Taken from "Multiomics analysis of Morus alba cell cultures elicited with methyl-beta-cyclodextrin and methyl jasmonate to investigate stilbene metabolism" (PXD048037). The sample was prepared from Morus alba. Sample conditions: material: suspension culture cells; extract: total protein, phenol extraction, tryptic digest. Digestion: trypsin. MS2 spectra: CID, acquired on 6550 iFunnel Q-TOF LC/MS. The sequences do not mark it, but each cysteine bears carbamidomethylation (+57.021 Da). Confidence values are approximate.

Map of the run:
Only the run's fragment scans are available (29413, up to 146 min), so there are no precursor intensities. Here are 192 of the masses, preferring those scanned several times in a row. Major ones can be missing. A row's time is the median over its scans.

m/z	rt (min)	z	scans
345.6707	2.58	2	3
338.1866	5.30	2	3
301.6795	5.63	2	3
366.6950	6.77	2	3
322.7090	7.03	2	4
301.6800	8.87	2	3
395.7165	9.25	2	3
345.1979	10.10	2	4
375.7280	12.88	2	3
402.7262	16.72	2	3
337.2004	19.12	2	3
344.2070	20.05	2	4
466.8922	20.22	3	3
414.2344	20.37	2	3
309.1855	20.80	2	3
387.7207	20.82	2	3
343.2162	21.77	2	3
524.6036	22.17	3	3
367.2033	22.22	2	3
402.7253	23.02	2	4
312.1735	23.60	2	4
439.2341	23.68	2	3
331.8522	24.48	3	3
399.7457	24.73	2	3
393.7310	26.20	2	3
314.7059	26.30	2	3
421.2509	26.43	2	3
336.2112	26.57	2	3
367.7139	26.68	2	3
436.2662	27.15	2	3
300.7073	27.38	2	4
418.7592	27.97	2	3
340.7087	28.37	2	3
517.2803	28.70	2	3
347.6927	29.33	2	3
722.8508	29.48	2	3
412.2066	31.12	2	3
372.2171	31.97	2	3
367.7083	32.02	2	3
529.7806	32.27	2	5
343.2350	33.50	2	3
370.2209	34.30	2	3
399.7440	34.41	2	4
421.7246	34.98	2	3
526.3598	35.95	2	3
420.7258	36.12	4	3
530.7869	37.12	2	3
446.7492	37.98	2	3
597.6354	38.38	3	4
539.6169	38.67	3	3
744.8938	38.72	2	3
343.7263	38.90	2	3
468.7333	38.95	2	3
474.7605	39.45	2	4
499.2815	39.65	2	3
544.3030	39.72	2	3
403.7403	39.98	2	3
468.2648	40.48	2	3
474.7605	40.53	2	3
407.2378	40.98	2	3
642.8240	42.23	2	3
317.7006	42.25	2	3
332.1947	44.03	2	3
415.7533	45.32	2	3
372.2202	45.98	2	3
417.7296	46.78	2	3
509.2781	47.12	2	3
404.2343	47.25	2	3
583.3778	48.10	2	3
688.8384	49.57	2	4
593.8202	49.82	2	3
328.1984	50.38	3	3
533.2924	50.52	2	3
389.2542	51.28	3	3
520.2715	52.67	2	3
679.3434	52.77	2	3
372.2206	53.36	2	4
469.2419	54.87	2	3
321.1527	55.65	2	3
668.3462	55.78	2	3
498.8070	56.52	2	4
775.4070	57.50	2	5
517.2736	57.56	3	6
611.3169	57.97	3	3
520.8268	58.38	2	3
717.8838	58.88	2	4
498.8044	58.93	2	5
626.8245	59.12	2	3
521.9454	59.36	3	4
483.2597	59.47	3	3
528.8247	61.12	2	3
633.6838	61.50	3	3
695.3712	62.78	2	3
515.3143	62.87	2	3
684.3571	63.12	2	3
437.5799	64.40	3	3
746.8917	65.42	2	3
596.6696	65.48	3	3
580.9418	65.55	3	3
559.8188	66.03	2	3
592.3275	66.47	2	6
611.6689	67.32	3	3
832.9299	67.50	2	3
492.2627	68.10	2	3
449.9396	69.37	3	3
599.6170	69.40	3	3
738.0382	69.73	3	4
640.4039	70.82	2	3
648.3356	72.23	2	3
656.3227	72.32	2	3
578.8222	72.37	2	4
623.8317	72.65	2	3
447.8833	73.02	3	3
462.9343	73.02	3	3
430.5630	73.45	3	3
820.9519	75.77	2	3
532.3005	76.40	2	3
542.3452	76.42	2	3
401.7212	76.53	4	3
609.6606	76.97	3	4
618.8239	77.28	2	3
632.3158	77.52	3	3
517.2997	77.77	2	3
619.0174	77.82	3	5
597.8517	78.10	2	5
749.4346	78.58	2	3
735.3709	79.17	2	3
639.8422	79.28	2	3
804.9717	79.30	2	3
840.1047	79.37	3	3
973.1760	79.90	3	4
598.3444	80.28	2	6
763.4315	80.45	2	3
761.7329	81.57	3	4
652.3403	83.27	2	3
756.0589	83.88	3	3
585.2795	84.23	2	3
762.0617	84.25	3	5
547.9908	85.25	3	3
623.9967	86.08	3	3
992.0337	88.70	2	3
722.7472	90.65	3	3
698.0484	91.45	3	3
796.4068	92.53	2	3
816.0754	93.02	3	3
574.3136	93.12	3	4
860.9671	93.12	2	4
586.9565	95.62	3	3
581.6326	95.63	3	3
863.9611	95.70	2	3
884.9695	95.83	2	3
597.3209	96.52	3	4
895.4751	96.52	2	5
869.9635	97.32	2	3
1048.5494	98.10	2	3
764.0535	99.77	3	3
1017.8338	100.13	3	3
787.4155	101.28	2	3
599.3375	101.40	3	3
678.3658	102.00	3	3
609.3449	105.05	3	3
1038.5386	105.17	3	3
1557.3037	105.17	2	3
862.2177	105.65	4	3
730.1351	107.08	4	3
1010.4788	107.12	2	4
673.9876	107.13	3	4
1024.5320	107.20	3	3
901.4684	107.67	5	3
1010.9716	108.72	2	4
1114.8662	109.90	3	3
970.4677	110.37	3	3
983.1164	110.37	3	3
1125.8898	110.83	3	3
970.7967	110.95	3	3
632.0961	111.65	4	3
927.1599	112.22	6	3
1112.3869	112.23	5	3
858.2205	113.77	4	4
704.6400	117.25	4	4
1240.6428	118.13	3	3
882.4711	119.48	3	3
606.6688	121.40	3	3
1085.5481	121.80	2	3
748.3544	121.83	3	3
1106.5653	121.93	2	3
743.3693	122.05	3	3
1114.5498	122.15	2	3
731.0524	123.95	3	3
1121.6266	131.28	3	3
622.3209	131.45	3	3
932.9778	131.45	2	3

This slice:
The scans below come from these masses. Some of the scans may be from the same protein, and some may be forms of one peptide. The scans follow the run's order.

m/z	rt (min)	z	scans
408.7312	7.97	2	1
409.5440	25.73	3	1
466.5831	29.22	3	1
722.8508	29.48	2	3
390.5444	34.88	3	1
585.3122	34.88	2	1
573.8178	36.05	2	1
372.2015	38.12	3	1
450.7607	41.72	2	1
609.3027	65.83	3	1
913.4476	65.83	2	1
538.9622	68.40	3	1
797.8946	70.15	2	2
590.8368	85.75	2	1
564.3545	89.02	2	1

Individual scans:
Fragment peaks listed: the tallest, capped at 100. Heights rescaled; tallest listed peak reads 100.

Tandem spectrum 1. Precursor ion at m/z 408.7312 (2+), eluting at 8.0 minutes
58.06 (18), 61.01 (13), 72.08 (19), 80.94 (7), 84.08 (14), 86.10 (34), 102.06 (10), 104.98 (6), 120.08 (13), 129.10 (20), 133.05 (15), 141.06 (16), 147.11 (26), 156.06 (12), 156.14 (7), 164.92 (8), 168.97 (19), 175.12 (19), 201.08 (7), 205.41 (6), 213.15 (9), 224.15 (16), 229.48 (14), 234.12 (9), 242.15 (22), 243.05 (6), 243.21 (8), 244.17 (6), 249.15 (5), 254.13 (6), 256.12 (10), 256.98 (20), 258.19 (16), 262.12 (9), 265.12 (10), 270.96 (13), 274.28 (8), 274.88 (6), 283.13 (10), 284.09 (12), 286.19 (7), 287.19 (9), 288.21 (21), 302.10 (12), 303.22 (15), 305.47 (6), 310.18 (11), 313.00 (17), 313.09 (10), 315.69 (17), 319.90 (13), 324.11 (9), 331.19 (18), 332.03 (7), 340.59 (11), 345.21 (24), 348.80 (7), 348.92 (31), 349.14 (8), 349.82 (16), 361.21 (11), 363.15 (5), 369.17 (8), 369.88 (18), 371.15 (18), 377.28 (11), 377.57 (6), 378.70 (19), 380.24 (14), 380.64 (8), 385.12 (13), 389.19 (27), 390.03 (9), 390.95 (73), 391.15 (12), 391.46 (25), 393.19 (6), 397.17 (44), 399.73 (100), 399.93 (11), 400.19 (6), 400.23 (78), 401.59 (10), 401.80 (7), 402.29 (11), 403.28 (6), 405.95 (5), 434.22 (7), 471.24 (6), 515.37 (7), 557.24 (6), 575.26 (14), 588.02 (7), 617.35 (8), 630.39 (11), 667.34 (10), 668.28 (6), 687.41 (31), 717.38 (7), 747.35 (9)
Assigned peaks:
mz,ion
175.12,y1
303.22,y2
402.29,y3
515.37,y4
258.19,y4²⁺
630.39,y5
687.41,y6
302.10,b3
286.19,y2-NH3
284.09,b3-H2O
397.17,b4-H2O
102.06,a1
399.73,precursor-H2O²⁺
400.23,precursor-NH3²⁺
72.08,immonium V
84.08,immonium K-NH3
86.10,immonium L/I
Proposed sequence: EGDLVKR (prob. 0.85)
Source protein: ATP synthase subunit alpha (atp1, A0A411GRW3, Morus notabilis)

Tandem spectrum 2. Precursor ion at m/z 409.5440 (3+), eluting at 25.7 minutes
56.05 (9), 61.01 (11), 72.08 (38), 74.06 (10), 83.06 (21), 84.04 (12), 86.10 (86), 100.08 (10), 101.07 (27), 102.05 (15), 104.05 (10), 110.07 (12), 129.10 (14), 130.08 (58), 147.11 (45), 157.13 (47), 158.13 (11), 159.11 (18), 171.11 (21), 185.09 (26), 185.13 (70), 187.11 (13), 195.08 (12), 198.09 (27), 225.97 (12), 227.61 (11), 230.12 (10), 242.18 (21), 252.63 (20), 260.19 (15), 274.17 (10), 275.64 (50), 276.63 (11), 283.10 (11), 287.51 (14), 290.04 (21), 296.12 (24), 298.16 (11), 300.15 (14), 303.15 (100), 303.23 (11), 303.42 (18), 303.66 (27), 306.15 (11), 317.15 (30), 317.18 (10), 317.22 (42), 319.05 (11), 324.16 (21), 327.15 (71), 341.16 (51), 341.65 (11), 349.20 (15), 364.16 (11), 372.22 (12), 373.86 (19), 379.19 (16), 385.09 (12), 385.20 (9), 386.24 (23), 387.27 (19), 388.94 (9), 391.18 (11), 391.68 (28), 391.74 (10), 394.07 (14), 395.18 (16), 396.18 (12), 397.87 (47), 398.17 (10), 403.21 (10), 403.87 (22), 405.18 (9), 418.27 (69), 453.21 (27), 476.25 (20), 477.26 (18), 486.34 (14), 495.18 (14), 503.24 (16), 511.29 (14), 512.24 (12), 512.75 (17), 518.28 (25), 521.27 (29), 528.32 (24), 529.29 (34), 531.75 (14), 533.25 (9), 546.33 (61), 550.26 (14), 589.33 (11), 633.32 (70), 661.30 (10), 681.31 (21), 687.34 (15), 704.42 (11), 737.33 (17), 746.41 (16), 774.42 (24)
Assigned peaks:
mz,ion
147.11,y1
260.19,y2
317.22,y3
159.11,y3²⁺
418.27,y4
546.33,y5
774.42,y7
187.11,b2
324.16,b3
453.21,b4
550.26,b5
275.64,b5²⁺
681.31,b6
341.16,b6²⁺
405.18,b7²⁺
129.10,y1-H2O
130.08,y1-NH3
528.32,y5-H2O
529.29,y5-NH3
306.15,b3-H2O
396.18,b7-H2O²⁺
531.75,b10-H2O²⁺
403.87,precursor-NH3³⁺
72.08,immonium V
86.10,immonium L/I
102.05,immonium E
104.05,immonium M
110.07,immonium H
Proposed sequence: SVHEPMQTGLK (prob. 0.99)
Source protein: ATP synthase subunit alpha (atp1, A0A411GRW3, Morus notabilis)

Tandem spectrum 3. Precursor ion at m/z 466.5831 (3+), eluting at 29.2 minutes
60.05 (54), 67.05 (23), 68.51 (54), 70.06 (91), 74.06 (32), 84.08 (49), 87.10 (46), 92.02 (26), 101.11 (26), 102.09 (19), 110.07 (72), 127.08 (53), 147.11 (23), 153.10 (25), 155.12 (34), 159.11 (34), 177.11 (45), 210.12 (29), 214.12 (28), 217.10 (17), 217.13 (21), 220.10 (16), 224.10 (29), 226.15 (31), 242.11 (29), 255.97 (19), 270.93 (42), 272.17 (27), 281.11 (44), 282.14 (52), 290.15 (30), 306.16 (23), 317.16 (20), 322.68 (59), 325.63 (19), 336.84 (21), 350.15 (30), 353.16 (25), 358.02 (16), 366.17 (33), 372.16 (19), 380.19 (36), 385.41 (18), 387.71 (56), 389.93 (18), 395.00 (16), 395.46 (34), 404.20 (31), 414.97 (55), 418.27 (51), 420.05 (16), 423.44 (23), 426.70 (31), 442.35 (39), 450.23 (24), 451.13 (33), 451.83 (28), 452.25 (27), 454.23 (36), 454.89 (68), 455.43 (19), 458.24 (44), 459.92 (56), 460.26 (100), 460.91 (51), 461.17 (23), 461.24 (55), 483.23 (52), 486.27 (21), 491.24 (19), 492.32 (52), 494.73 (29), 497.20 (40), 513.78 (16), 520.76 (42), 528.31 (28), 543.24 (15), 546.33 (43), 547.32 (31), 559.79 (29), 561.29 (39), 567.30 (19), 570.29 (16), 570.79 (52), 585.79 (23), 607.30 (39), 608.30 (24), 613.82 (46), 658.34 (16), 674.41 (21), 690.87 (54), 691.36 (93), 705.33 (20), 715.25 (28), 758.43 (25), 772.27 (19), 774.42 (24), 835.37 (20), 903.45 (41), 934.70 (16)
Compared with scan 2, the neutral mass is about 171.12 Da heavier. Recurring here: scan 2's y1, y3²⁺, y4, y5 and y7.
Assigned peaks:
mz,ion
147.11,y1
74.06,y1²⁺
159.11,y3²⁺
418.27,y4
546.33,y5
774.42,y7
387.71,y7²⁺
903.45,y8
520.76,y9²⁺
570.29,y10²⁺
613.82,y11²⁺
426.70,b7²⁺
528.31,y5-H2O
561.29,y10-H2O²⁺
242.11,b2-NH3
835.37,b7-NH3
460.91,precursor-NH3³⁺
60.05,immonium S
70.06,immonium P
84.08,immonium K-NH3
101.11,immonium K
110.07,immonium H
Proposed sequence: K[Carbamyl]SVHEPMQTGLK (prob. 0.90)
Source protein: ATP synthase subunit alpha (atp1, A0A411GRW3, Morus notabilis)

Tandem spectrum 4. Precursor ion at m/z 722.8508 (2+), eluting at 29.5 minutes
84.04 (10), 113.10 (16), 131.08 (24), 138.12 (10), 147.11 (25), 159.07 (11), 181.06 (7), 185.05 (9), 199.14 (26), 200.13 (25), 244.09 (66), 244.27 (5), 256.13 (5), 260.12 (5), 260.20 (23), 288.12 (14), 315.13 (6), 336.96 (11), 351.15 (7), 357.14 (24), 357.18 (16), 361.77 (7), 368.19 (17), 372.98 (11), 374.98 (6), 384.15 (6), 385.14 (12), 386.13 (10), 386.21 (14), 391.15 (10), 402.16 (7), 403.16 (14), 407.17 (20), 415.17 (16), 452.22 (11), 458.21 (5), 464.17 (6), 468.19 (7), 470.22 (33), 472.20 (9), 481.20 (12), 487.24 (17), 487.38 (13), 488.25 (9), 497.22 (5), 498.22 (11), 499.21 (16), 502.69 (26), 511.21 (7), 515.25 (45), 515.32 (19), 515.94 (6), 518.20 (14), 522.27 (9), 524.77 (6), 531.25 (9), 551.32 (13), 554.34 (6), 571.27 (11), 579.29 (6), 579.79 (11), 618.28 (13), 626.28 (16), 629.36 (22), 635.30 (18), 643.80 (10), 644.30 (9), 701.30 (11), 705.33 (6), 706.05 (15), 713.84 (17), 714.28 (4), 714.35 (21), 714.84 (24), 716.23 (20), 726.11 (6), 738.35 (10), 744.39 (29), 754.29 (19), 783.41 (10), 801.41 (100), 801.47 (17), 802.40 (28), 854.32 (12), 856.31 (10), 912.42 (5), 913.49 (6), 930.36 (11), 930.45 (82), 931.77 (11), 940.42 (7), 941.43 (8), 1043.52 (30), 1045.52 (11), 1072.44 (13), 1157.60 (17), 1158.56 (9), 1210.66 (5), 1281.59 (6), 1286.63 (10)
Assigned peaks: no assignments
Proposed sequence: no peptide assigned

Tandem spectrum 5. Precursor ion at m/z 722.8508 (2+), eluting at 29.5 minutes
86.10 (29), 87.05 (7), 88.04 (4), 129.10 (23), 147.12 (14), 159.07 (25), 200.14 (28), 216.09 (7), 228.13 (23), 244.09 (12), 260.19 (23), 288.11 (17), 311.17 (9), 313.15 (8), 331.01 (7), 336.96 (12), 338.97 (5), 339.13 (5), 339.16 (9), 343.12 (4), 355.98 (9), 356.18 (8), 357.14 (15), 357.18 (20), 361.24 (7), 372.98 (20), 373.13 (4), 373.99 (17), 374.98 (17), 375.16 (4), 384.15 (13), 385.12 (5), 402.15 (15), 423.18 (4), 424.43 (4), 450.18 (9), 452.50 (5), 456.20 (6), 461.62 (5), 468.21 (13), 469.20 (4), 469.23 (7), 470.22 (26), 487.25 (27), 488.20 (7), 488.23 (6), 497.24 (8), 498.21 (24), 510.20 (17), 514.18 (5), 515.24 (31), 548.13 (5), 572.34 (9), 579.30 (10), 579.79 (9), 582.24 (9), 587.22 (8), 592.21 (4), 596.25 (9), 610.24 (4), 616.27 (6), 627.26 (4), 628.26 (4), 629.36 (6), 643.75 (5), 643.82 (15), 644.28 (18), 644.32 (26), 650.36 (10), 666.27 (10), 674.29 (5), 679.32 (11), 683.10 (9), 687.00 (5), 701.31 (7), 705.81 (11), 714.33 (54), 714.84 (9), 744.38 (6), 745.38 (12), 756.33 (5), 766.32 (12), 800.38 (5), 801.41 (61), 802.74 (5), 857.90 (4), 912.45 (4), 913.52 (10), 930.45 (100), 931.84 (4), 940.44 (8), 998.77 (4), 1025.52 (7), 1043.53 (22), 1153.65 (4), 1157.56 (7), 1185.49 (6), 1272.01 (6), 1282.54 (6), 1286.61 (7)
Assigned peaks: no assignments
Proposed sequence: no reliable match

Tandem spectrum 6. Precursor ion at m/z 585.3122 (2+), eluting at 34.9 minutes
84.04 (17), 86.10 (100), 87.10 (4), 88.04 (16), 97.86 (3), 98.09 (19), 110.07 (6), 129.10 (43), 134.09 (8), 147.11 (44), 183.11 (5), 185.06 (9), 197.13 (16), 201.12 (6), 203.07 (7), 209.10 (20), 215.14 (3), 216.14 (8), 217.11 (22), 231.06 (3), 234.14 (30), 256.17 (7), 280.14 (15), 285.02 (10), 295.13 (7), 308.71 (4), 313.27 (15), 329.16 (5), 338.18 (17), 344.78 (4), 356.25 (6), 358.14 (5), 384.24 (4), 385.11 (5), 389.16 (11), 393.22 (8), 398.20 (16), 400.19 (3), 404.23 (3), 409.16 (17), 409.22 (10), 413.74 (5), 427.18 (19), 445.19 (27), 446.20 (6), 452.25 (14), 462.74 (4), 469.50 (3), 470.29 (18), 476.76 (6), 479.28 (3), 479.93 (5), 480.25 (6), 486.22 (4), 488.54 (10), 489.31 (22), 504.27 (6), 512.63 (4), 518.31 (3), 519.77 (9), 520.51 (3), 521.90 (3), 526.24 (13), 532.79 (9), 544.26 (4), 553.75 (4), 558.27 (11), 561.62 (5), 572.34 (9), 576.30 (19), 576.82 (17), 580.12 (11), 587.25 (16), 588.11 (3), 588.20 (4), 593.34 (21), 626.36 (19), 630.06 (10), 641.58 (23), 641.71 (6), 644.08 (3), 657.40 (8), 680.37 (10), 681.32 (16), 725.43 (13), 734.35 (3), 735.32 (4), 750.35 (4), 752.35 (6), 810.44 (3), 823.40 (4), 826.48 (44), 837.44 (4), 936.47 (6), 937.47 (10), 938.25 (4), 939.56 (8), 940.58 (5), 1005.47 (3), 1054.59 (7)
Assigned peaks:
mz,ion
147.11,y1
234.14,y2
489.31,y5
626.36,y6
725.43,y7
826.48,y8
413.74,y8²⁺
939.56,y9
470.29,y9²⁺
1054.59,y10
231.06,b2
445.19,b4
544.26,b5
681.32,b6
752.35,b7
823.40,b8
936.47,b9
216.14,y2-H2O
427.18,b4-H2O
734.35,b7-H2O
203.07,a2
576.30,precursor-H2O²⁺
280.14,internal HAA
393.22,internal HAAL
409.22,internal TVHA
86.10,immonium L/I
Proposed sequence: DDITVHAALSK (prob. 0.99)
Source protein: Elongation factor 1-delta (L484_005497, W9RY62, Morus notabilis)

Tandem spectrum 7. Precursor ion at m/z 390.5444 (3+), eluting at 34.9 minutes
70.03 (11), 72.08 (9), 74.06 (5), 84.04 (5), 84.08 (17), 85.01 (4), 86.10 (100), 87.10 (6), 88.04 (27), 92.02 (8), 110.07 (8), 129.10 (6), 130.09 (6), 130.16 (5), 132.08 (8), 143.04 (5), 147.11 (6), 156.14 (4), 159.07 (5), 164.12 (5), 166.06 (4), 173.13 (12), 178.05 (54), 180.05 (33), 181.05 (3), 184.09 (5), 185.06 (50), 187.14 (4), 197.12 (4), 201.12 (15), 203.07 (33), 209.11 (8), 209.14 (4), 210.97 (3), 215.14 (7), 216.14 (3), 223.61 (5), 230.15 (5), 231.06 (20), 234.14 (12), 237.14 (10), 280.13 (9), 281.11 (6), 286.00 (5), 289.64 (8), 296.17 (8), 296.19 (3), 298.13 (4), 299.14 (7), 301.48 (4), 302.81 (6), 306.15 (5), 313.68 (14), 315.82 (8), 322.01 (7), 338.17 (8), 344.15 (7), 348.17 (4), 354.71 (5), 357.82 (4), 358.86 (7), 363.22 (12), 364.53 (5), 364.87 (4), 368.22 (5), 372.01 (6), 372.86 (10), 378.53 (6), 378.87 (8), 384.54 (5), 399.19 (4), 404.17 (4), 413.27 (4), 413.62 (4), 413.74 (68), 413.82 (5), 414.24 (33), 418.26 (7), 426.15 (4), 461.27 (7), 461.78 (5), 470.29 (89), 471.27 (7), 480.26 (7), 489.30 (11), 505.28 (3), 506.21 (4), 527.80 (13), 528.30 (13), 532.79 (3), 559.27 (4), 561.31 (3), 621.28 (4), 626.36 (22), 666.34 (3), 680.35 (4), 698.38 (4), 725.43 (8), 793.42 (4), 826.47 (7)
Same neutral mass as scan 6, at another charge and at about the same time. The peaks in common include scan 6's y1, y2, y5, y6, y7, y8, y8²⁺ and y9²⁺.
Assigned peaks:
mz,ion
147.11,y1
74.06,y1²⁺
234.14,y2
418.26,y4
489.30,y5
626.36,y6
313.68,y6²⁺
725.43,y7
363.22,y7²⁺
826.47,y8
413.74,y8²⁺
470.29,y9²⁺
527.80,y10²⁺
231.06,b2
344.15,b3
129.10,y1-H2O
130.09,y1-NH3
201.12,y4-NH3²⁺
354.71,y7-NH3²⁺
461.27,y9-H2O²⁺
88.04,a1
203.07,a2
384.54,precursor-H2O³⁺
72.08,immonium V
84.08,immonium K-NH3
86.10,immonium L/I
110.07,immonium H
87.10,immonium L/I isotope
Proposed sequence: DDITVHAALSK (prob. 0.99)
Source protein: Elongation factor 1-delta (L484_005497, W9RY62, Morus notabilis)

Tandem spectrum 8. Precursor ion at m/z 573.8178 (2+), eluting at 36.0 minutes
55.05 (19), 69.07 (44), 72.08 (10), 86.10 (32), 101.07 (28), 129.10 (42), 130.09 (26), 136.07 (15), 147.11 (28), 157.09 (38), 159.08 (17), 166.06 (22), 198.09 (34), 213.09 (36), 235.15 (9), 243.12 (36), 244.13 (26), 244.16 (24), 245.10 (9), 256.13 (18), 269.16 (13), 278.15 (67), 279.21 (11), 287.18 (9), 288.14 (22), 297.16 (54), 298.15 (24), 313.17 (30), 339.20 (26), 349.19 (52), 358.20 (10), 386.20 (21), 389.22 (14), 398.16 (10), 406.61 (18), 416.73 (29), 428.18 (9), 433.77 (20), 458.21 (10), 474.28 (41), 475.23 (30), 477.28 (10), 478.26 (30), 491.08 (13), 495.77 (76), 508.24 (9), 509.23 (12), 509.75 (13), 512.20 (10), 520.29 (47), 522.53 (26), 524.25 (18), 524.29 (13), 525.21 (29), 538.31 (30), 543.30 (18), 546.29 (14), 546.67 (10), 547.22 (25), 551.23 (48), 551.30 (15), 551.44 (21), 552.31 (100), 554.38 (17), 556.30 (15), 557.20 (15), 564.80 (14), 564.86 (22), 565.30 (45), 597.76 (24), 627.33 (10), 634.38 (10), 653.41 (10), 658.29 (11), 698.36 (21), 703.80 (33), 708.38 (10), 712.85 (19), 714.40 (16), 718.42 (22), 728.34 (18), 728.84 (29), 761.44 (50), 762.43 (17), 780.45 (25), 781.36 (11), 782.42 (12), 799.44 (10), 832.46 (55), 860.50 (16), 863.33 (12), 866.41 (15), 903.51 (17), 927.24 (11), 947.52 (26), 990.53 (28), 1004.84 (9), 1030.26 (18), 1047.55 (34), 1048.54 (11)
Assigned peaks:
mz,ion
147.11,y1
278.15,y2
349.19,y3
520.29,y4
761.44,y6
832.46,y7
416.73,y7²⁺
903.51,y8
990.53,y9
495.77,y9²⁺
1047.55,y10
524.29,y10²⁺
157.09,b2
244.13,b3
386.20,b5
627.33,b7
130.09,y1-NH3
297.16,b4-H2O
780.45,b8-H2O
129.10,a2
564.80,precursor-H2O²⁺
565.30,precursor-NH3²⁺
72.08,immonium V
86.10,immonium L/I
101.07,immonium Q
Proposed sequence: VGSAAQLK[Carbamyl]AMK (prob. 0.85)
Source protein: ATP synthase subunit alpha (atp1, A0A411GRW3, Morus notabilis)

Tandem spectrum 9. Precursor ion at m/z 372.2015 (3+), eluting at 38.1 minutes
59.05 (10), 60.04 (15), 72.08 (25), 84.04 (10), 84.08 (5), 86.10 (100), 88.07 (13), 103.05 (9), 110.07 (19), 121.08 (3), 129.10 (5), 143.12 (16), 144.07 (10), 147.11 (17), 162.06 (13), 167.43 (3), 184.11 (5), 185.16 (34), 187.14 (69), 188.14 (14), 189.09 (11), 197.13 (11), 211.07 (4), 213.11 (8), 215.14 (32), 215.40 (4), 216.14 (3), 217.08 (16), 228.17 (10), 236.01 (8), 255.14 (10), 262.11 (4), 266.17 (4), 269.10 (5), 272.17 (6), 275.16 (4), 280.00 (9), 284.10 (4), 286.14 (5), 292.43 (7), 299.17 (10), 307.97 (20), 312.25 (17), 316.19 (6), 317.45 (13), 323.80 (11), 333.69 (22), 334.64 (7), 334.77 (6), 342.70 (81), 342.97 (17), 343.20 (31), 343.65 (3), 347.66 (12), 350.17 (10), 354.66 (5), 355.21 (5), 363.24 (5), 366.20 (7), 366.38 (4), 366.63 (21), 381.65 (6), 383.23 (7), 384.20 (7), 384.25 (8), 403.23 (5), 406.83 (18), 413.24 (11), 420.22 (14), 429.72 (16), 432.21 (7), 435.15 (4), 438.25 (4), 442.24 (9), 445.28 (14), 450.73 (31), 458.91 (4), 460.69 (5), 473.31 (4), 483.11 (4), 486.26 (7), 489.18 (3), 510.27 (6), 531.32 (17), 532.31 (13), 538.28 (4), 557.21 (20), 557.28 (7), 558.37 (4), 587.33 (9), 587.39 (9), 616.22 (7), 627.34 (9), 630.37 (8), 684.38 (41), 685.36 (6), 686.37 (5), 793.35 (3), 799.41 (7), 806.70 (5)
Assigned peaks:
mz,ion
147.11,y1
587.33,y5
684.38,y6
342.70,y6²⁺
799.41,y7
450.73,y8²⁺
215.14,b2
316.19,b3
228.17,y2-H2O
197.13,b2-H2O
187.14,a2
366.20,precursor-H2O³⁺
384.20,internal FHV
538.28,internal PGFHV
72.08,immonium V
84.08,immonium K-NH3
86.10,immonium L/I
Proposed sequence: TITDPGFHVK (prob. 0.95)
Source protein: Band 7 domain-containing protein (L484_026416, W9QNV7, Morus notabilis)

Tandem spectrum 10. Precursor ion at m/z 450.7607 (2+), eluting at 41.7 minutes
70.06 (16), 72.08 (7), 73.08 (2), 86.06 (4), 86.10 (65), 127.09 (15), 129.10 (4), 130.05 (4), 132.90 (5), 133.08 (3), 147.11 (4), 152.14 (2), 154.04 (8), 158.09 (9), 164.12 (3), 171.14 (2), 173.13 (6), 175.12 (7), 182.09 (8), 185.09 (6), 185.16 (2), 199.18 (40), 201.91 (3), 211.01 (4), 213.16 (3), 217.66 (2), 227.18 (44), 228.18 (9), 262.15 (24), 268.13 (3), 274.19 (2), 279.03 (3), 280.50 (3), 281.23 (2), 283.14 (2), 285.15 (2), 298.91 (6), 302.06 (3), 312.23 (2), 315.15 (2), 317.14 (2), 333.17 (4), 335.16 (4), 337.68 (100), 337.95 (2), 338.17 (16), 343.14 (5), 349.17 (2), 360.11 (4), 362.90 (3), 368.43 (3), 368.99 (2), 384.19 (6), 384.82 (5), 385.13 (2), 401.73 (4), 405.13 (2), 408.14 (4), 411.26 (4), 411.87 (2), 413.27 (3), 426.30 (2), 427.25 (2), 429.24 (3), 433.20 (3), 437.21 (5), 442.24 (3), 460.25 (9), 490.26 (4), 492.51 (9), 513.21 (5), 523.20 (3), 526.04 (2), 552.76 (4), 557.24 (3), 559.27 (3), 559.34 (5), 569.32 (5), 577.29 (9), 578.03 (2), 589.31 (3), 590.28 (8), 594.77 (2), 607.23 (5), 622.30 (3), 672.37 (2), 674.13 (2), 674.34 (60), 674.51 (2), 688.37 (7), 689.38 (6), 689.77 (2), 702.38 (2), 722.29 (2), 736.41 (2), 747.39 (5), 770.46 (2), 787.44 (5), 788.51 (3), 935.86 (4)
Assigned peaks:
mz,ion
175.12,y1
262.15,y2
490.26,y4
577.29,y5
674.34,y6
337.68,y6²⁺
787.44,y7
227.18,b2
411.26,b4
158.09,y1-NH3
199.18,a2
70.06,immonium P
86.10,immonium L/I
Proposed sequence: ILPSLDSR (prob. 0.98)
Source protein: Proton pump-interactor 1 (L484_011324, W9QMM9, Morus notabilis)

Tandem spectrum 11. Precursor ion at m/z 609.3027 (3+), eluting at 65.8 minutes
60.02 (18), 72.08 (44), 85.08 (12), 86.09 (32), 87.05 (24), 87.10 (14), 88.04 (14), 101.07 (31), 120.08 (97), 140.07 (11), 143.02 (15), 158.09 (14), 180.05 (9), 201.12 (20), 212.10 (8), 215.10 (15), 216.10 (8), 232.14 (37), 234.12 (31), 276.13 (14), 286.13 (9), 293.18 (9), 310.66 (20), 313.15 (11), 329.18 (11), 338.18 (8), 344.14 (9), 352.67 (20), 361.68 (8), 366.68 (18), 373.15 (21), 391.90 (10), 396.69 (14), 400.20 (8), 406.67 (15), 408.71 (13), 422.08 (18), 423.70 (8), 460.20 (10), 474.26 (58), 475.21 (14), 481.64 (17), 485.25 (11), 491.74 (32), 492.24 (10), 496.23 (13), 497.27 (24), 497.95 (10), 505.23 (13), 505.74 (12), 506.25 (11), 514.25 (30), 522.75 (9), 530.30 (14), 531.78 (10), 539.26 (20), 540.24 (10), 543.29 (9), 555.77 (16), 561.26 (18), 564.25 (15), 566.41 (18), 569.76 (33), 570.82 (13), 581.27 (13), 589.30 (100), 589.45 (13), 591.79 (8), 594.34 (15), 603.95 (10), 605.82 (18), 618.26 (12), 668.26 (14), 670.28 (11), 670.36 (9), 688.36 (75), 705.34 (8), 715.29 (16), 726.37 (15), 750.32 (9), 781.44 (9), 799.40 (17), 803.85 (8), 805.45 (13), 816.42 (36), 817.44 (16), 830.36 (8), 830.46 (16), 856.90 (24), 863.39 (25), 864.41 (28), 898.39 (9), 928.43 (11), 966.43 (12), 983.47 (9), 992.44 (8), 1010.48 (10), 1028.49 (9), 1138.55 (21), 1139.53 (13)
Assigned peaks:
mz,ion
232.14,y2
474.26,y4
589.30,y5
688.36,y6
816.42,y7
408.71,y7²⁺
539.26,y9²⁺
856.90,y14²⁺
338.18,b3
485.25,b4
863.39,b7
1010.48,b8
505.74,b8²⁺
1138.55,b9
569.76,b9²⁺
158.09,y1-NH3
670.36,y6-H2O
799.40,y7-NH3
400.20,y7-NH3²⁺
234.12,b4-H2O²⁺
423.70,b7-NH3²⁺
992.44,b8-H2O
561.26,b9-NH3²⁺
215.10,internal VD
216.10,internal TN
276.13,internal FQ
72.08,immonium V
86.09,immonium L/I
87.05,immonium N
88.04,immonium D
101.07,immonium Q
120.08,immonium F
Proposed sequence: ISHFYTNFQVDEIGR (prob. 0.99)
Source protein: ATP synthase subunit alpha (atp1, A0A411GRW3, Morus notabilis)

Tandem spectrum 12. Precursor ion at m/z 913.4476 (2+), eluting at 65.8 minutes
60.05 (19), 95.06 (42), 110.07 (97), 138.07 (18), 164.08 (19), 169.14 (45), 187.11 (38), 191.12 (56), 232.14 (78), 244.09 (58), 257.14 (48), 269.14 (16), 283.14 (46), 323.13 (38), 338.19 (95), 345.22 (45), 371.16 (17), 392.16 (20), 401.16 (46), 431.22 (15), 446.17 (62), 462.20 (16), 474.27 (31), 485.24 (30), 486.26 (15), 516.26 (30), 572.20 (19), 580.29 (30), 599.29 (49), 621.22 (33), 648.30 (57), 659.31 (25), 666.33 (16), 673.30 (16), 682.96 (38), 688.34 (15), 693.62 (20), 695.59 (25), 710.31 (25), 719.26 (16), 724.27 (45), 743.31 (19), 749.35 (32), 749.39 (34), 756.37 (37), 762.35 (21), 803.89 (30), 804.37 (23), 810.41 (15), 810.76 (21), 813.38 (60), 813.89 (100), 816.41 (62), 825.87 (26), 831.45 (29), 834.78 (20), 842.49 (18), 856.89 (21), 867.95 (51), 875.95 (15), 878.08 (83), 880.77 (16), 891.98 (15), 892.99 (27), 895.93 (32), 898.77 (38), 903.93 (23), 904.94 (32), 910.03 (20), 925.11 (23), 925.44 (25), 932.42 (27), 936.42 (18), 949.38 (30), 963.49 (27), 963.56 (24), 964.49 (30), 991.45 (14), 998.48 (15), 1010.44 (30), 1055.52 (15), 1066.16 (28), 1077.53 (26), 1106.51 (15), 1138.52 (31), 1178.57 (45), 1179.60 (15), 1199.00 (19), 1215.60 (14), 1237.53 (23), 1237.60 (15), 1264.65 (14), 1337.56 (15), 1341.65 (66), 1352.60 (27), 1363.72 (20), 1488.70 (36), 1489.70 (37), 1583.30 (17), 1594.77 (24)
Same neutral mass as scan 11, in a different charge state and at about the same time. The peaks in common include scan 11's b3, b9, y2, y4, y7 and y14²⁺.
Assigned peaks:
mz,ion
232.14,y2
345.22,y3
474.27,y4
816.41,y7
963.49,y8
1077.53,y9
1178.57,y10
1341.65,y11
1488.70,y12
813.38,y13²⁺
856.89,y14²⁺
338.19,b3
485.24,b4
648.30,b5
749.35,b6
1138.52,b9
1237.60,b10
1352.60,b11
1594.77,b13
804.37,y13-H2O²⁺
904.94,precursor-NH3²⁺
110.07,immonium H
813.89,y13²⁺ isotope
964.49,y8 isotope
1489.70,y12 isotope
Proposed sequence: ISHFYTNFQVDEIGR (prob. 0.99)
Source protein: ATP synthase subunit alpha (atp1, A0A411GRW3, Morus notabilis)

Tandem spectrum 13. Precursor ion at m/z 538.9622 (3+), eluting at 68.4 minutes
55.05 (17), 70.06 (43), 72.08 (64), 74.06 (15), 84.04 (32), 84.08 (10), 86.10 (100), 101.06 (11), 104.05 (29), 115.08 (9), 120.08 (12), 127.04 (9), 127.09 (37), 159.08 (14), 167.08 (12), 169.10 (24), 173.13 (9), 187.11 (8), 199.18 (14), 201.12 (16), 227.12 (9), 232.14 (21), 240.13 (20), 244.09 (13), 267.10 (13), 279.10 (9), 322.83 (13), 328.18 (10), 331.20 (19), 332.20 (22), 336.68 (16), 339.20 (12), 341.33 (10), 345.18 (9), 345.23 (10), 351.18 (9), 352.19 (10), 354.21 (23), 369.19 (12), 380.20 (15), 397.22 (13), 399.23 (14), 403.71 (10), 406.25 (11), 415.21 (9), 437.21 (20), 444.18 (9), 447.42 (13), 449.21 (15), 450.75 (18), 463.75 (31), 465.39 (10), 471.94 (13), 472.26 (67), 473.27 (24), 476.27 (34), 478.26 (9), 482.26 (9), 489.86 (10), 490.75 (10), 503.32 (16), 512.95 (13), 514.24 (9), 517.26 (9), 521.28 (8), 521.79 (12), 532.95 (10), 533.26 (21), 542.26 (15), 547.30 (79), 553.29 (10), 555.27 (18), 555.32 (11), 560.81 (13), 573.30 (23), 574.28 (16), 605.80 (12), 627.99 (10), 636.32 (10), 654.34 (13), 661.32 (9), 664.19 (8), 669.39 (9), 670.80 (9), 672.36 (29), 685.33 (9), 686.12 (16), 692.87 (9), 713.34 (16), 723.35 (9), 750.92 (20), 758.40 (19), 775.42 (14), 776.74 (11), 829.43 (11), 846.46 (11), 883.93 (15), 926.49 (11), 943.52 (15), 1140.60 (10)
Assigned peaks:
mz,ion
232.14,y2
345.23,y3
476.27,y4
547.30,y5
775.42,y7
846.46,y8
943.52,y9
472.26,y9²⁺
521.79,y10²⁺
159.08,b2
573.30,b6
672.36,b7
758.40,y7-NH3
829.43,y8-NH3
415.21,y8-NH3²⁺
926.49,y9-NH3
463.75,y9-NH3²⁺
1140.60,y11-NH3
555.27,b6-H2O
654.34,b7-H2O
74.06,a1
532.95,precursor-H2O³⁺
169.10,internal PA
397.22,internal PAGK[Carbamyl]
70.06,immonium P
72.08,immonium V
86.10,immonium L/I
104.05,immonium M
Proposed sequence: TGSIVDVPAGK[Carbamyl]AMLGR (prob. 0.90)
Source protein: ATP synthase subunit alpha (atp1, A0A411GRW3, Morus notabilis)

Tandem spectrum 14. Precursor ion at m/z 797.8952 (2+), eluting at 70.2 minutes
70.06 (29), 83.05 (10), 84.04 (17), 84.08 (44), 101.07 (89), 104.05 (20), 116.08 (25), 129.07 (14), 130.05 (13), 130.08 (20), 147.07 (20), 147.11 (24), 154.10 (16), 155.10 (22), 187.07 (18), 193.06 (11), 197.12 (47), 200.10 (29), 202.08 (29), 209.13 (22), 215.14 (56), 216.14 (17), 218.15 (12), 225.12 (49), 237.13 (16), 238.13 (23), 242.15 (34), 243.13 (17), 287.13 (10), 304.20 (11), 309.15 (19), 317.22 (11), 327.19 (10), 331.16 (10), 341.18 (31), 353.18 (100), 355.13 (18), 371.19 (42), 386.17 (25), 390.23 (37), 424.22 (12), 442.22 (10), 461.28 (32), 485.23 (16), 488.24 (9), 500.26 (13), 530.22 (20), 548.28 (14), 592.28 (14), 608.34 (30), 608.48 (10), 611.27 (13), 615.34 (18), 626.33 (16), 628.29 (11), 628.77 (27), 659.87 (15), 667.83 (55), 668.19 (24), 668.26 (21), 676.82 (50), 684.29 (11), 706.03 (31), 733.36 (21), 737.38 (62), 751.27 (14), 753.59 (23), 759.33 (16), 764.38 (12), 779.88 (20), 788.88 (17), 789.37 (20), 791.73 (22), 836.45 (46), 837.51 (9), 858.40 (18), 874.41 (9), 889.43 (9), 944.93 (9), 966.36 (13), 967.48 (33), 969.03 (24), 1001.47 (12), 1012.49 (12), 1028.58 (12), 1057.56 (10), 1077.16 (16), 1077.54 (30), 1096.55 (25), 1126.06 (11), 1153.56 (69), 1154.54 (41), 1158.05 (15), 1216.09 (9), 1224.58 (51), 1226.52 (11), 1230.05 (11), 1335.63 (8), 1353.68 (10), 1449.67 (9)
Assigned peaks:
mz,ion
147.11,y1
390.23,y4
461.28,y5
608.34,y6
737.38,y7
836.45,y8
967.48,y9
1096.55,y10
1153.56,y11
1224.58,y12
676.82,y13²⁺
733.36,y14²⁺
243.13,b2
371.19,b3
442.22,b4
628.29,b6
759.33,b7
858.40,b8
130.08,y1-NH3
1335.63,y13-NH3
667.83,y13-H2O²⁺
225.12,b2-H2O
353.18,b3-H2O
424.22,b4-H2O
611.27,b6-NH3
215.14,a2
788.88,precursor-H2O²⁺
789.37,precursor-NH3²⁺
187.07,internal GE
242.15,internal IQ
84.04,immonium E-H2O
84.08,immonium K-NH3
101.07,immonium Q
104.05,immonium M
Proposed sequence: EIQAGEMVEFASGVK (prob. 0.99)
Source protein: ATP synthase subunit alpha (atp1, A0A411GRW3, Morus notabilis)

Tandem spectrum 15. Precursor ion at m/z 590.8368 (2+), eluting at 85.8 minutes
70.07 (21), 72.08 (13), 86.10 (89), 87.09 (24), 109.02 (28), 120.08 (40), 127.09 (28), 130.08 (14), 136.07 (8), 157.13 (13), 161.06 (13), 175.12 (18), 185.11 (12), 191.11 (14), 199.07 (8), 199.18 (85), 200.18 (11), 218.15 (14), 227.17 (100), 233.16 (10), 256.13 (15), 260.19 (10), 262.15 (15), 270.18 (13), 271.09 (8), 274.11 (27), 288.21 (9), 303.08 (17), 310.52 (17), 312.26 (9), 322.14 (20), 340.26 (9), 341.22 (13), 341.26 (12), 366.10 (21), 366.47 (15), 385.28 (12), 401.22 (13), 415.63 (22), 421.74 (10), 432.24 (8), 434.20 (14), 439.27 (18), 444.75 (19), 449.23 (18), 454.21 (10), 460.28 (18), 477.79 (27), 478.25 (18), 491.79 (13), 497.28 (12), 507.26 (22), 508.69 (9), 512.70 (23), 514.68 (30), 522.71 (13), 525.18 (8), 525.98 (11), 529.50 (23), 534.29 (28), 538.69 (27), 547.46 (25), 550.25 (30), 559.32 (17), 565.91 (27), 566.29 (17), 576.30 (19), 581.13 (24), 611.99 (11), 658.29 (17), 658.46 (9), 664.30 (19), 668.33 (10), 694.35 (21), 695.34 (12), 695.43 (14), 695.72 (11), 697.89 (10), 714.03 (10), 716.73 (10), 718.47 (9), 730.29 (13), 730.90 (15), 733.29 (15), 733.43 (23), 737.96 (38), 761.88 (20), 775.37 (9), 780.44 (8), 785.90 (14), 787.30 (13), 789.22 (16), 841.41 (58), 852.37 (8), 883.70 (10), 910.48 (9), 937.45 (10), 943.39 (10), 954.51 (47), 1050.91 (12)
Assigned peaks:
mz,ion
175.12,y1
288.21,y2
566.29,y4
694.35,y5
841.41,y6
954.51,y7
534.29,y8²⁺
227.17,b2
340.26,b3
199.18,a2
312.26,a3
86.10,immonium L/I
120.08,immonium F
136.07,immonium Y
Proposed sequence: LLIFQDYIR (prob. 0.99)
Source protein: Pre-mRNA-processing factor 40-A-like protein (L484_000729, W9SF57, Morus notabilis)

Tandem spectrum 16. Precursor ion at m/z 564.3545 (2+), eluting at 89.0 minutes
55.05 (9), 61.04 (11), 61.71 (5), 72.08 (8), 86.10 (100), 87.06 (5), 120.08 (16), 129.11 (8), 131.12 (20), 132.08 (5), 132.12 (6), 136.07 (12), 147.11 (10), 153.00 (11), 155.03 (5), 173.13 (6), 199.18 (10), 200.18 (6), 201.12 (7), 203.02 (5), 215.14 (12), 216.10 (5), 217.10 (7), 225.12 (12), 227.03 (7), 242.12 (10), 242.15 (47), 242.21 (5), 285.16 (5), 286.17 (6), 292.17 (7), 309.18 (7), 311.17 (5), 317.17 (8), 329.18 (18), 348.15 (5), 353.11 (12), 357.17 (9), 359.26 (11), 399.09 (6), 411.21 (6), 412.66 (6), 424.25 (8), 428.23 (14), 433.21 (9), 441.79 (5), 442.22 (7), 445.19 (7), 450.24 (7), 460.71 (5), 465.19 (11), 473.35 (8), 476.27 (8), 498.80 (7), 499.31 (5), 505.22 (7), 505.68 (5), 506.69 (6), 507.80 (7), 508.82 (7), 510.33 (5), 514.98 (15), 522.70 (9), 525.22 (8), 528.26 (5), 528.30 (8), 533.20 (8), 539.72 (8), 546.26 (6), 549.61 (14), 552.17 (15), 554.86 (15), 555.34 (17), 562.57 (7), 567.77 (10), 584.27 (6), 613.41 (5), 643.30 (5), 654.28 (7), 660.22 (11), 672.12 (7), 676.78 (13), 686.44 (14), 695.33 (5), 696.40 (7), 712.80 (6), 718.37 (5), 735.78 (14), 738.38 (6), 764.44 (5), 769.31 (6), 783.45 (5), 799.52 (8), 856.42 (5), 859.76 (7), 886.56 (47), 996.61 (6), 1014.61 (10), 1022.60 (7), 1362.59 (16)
Assigned peaks:
mz,ion
147.11,y1
359.26,y3
686.44,y6
799.52,y7
886.56,y8
1014.61,y9
507.80,y9²⁺
242.15,b2
329.18,b3
996.61,y9-H2O
498.80,y9-H2O²⁺
225.12,b2-NH3
311.17,b3-H2O
424.25,b4-H2O
555.34,precursor-H2O²⁺
72.08,immonium V
86.10,immonium L/I
Proposed sequence: IQSLVDLLVK (prob. 0.99)
Source protein: Tether containing UBX domain for GLUT4 (L484_017661, W9S8K7, Morus notabilis)

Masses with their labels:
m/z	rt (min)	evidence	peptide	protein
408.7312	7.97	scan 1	EGDLVKR	atp1
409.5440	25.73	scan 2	SVHEPMQTGLK	atp1
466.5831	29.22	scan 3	K[Carbamyl]SVHEPMQTGLK	atp1
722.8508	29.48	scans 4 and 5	unassigned	-
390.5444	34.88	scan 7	DDITVHAALSK	Elongation factor 1-delta (W9RY62)
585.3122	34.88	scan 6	DDITVHAALSK	Elongation factor 1-delta (W9RY62)
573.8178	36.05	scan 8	VGSAAQLK[Carbamyl]AMK	atp1
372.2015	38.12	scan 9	TITDPGFHVK	Band 7 domain-containing protein (W9QNV7)
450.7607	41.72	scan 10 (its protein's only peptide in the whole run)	ILPSLDSR	Proton pump-interactor 1 (W9QMM9) (rests on one peptide)
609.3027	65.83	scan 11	ISHFYTNFQVDEIGR	atp1
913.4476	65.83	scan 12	ISHFYTNFQVDEIGR	atp1
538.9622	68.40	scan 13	TGSIVDVPAGK[Carbamyl]AMLGR	atp1
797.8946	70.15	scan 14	EIQAGEMVEFASGVK	atp1
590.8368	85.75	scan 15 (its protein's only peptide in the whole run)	LLIFQDYIR	Pre-mRNA-processing factor 40-A-like protein (W9SF57) (rests on one peptide)
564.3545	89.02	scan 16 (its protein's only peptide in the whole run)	IQSLVDLLVK	Tether containing UBX domain for GLUT4 (W9S8K7) (rests on one peptide)

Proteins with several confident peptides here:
- Scans 1, 2, 3, 8, 11, 12, 13 and 14: 7 peptides of ATP synthase subunit alpha (atp1, A0A411GRW3, Morus notabilis). These scans cover residues 18-32, 48-62, 86-108, 142-153 and 377-387 of its 509 residues.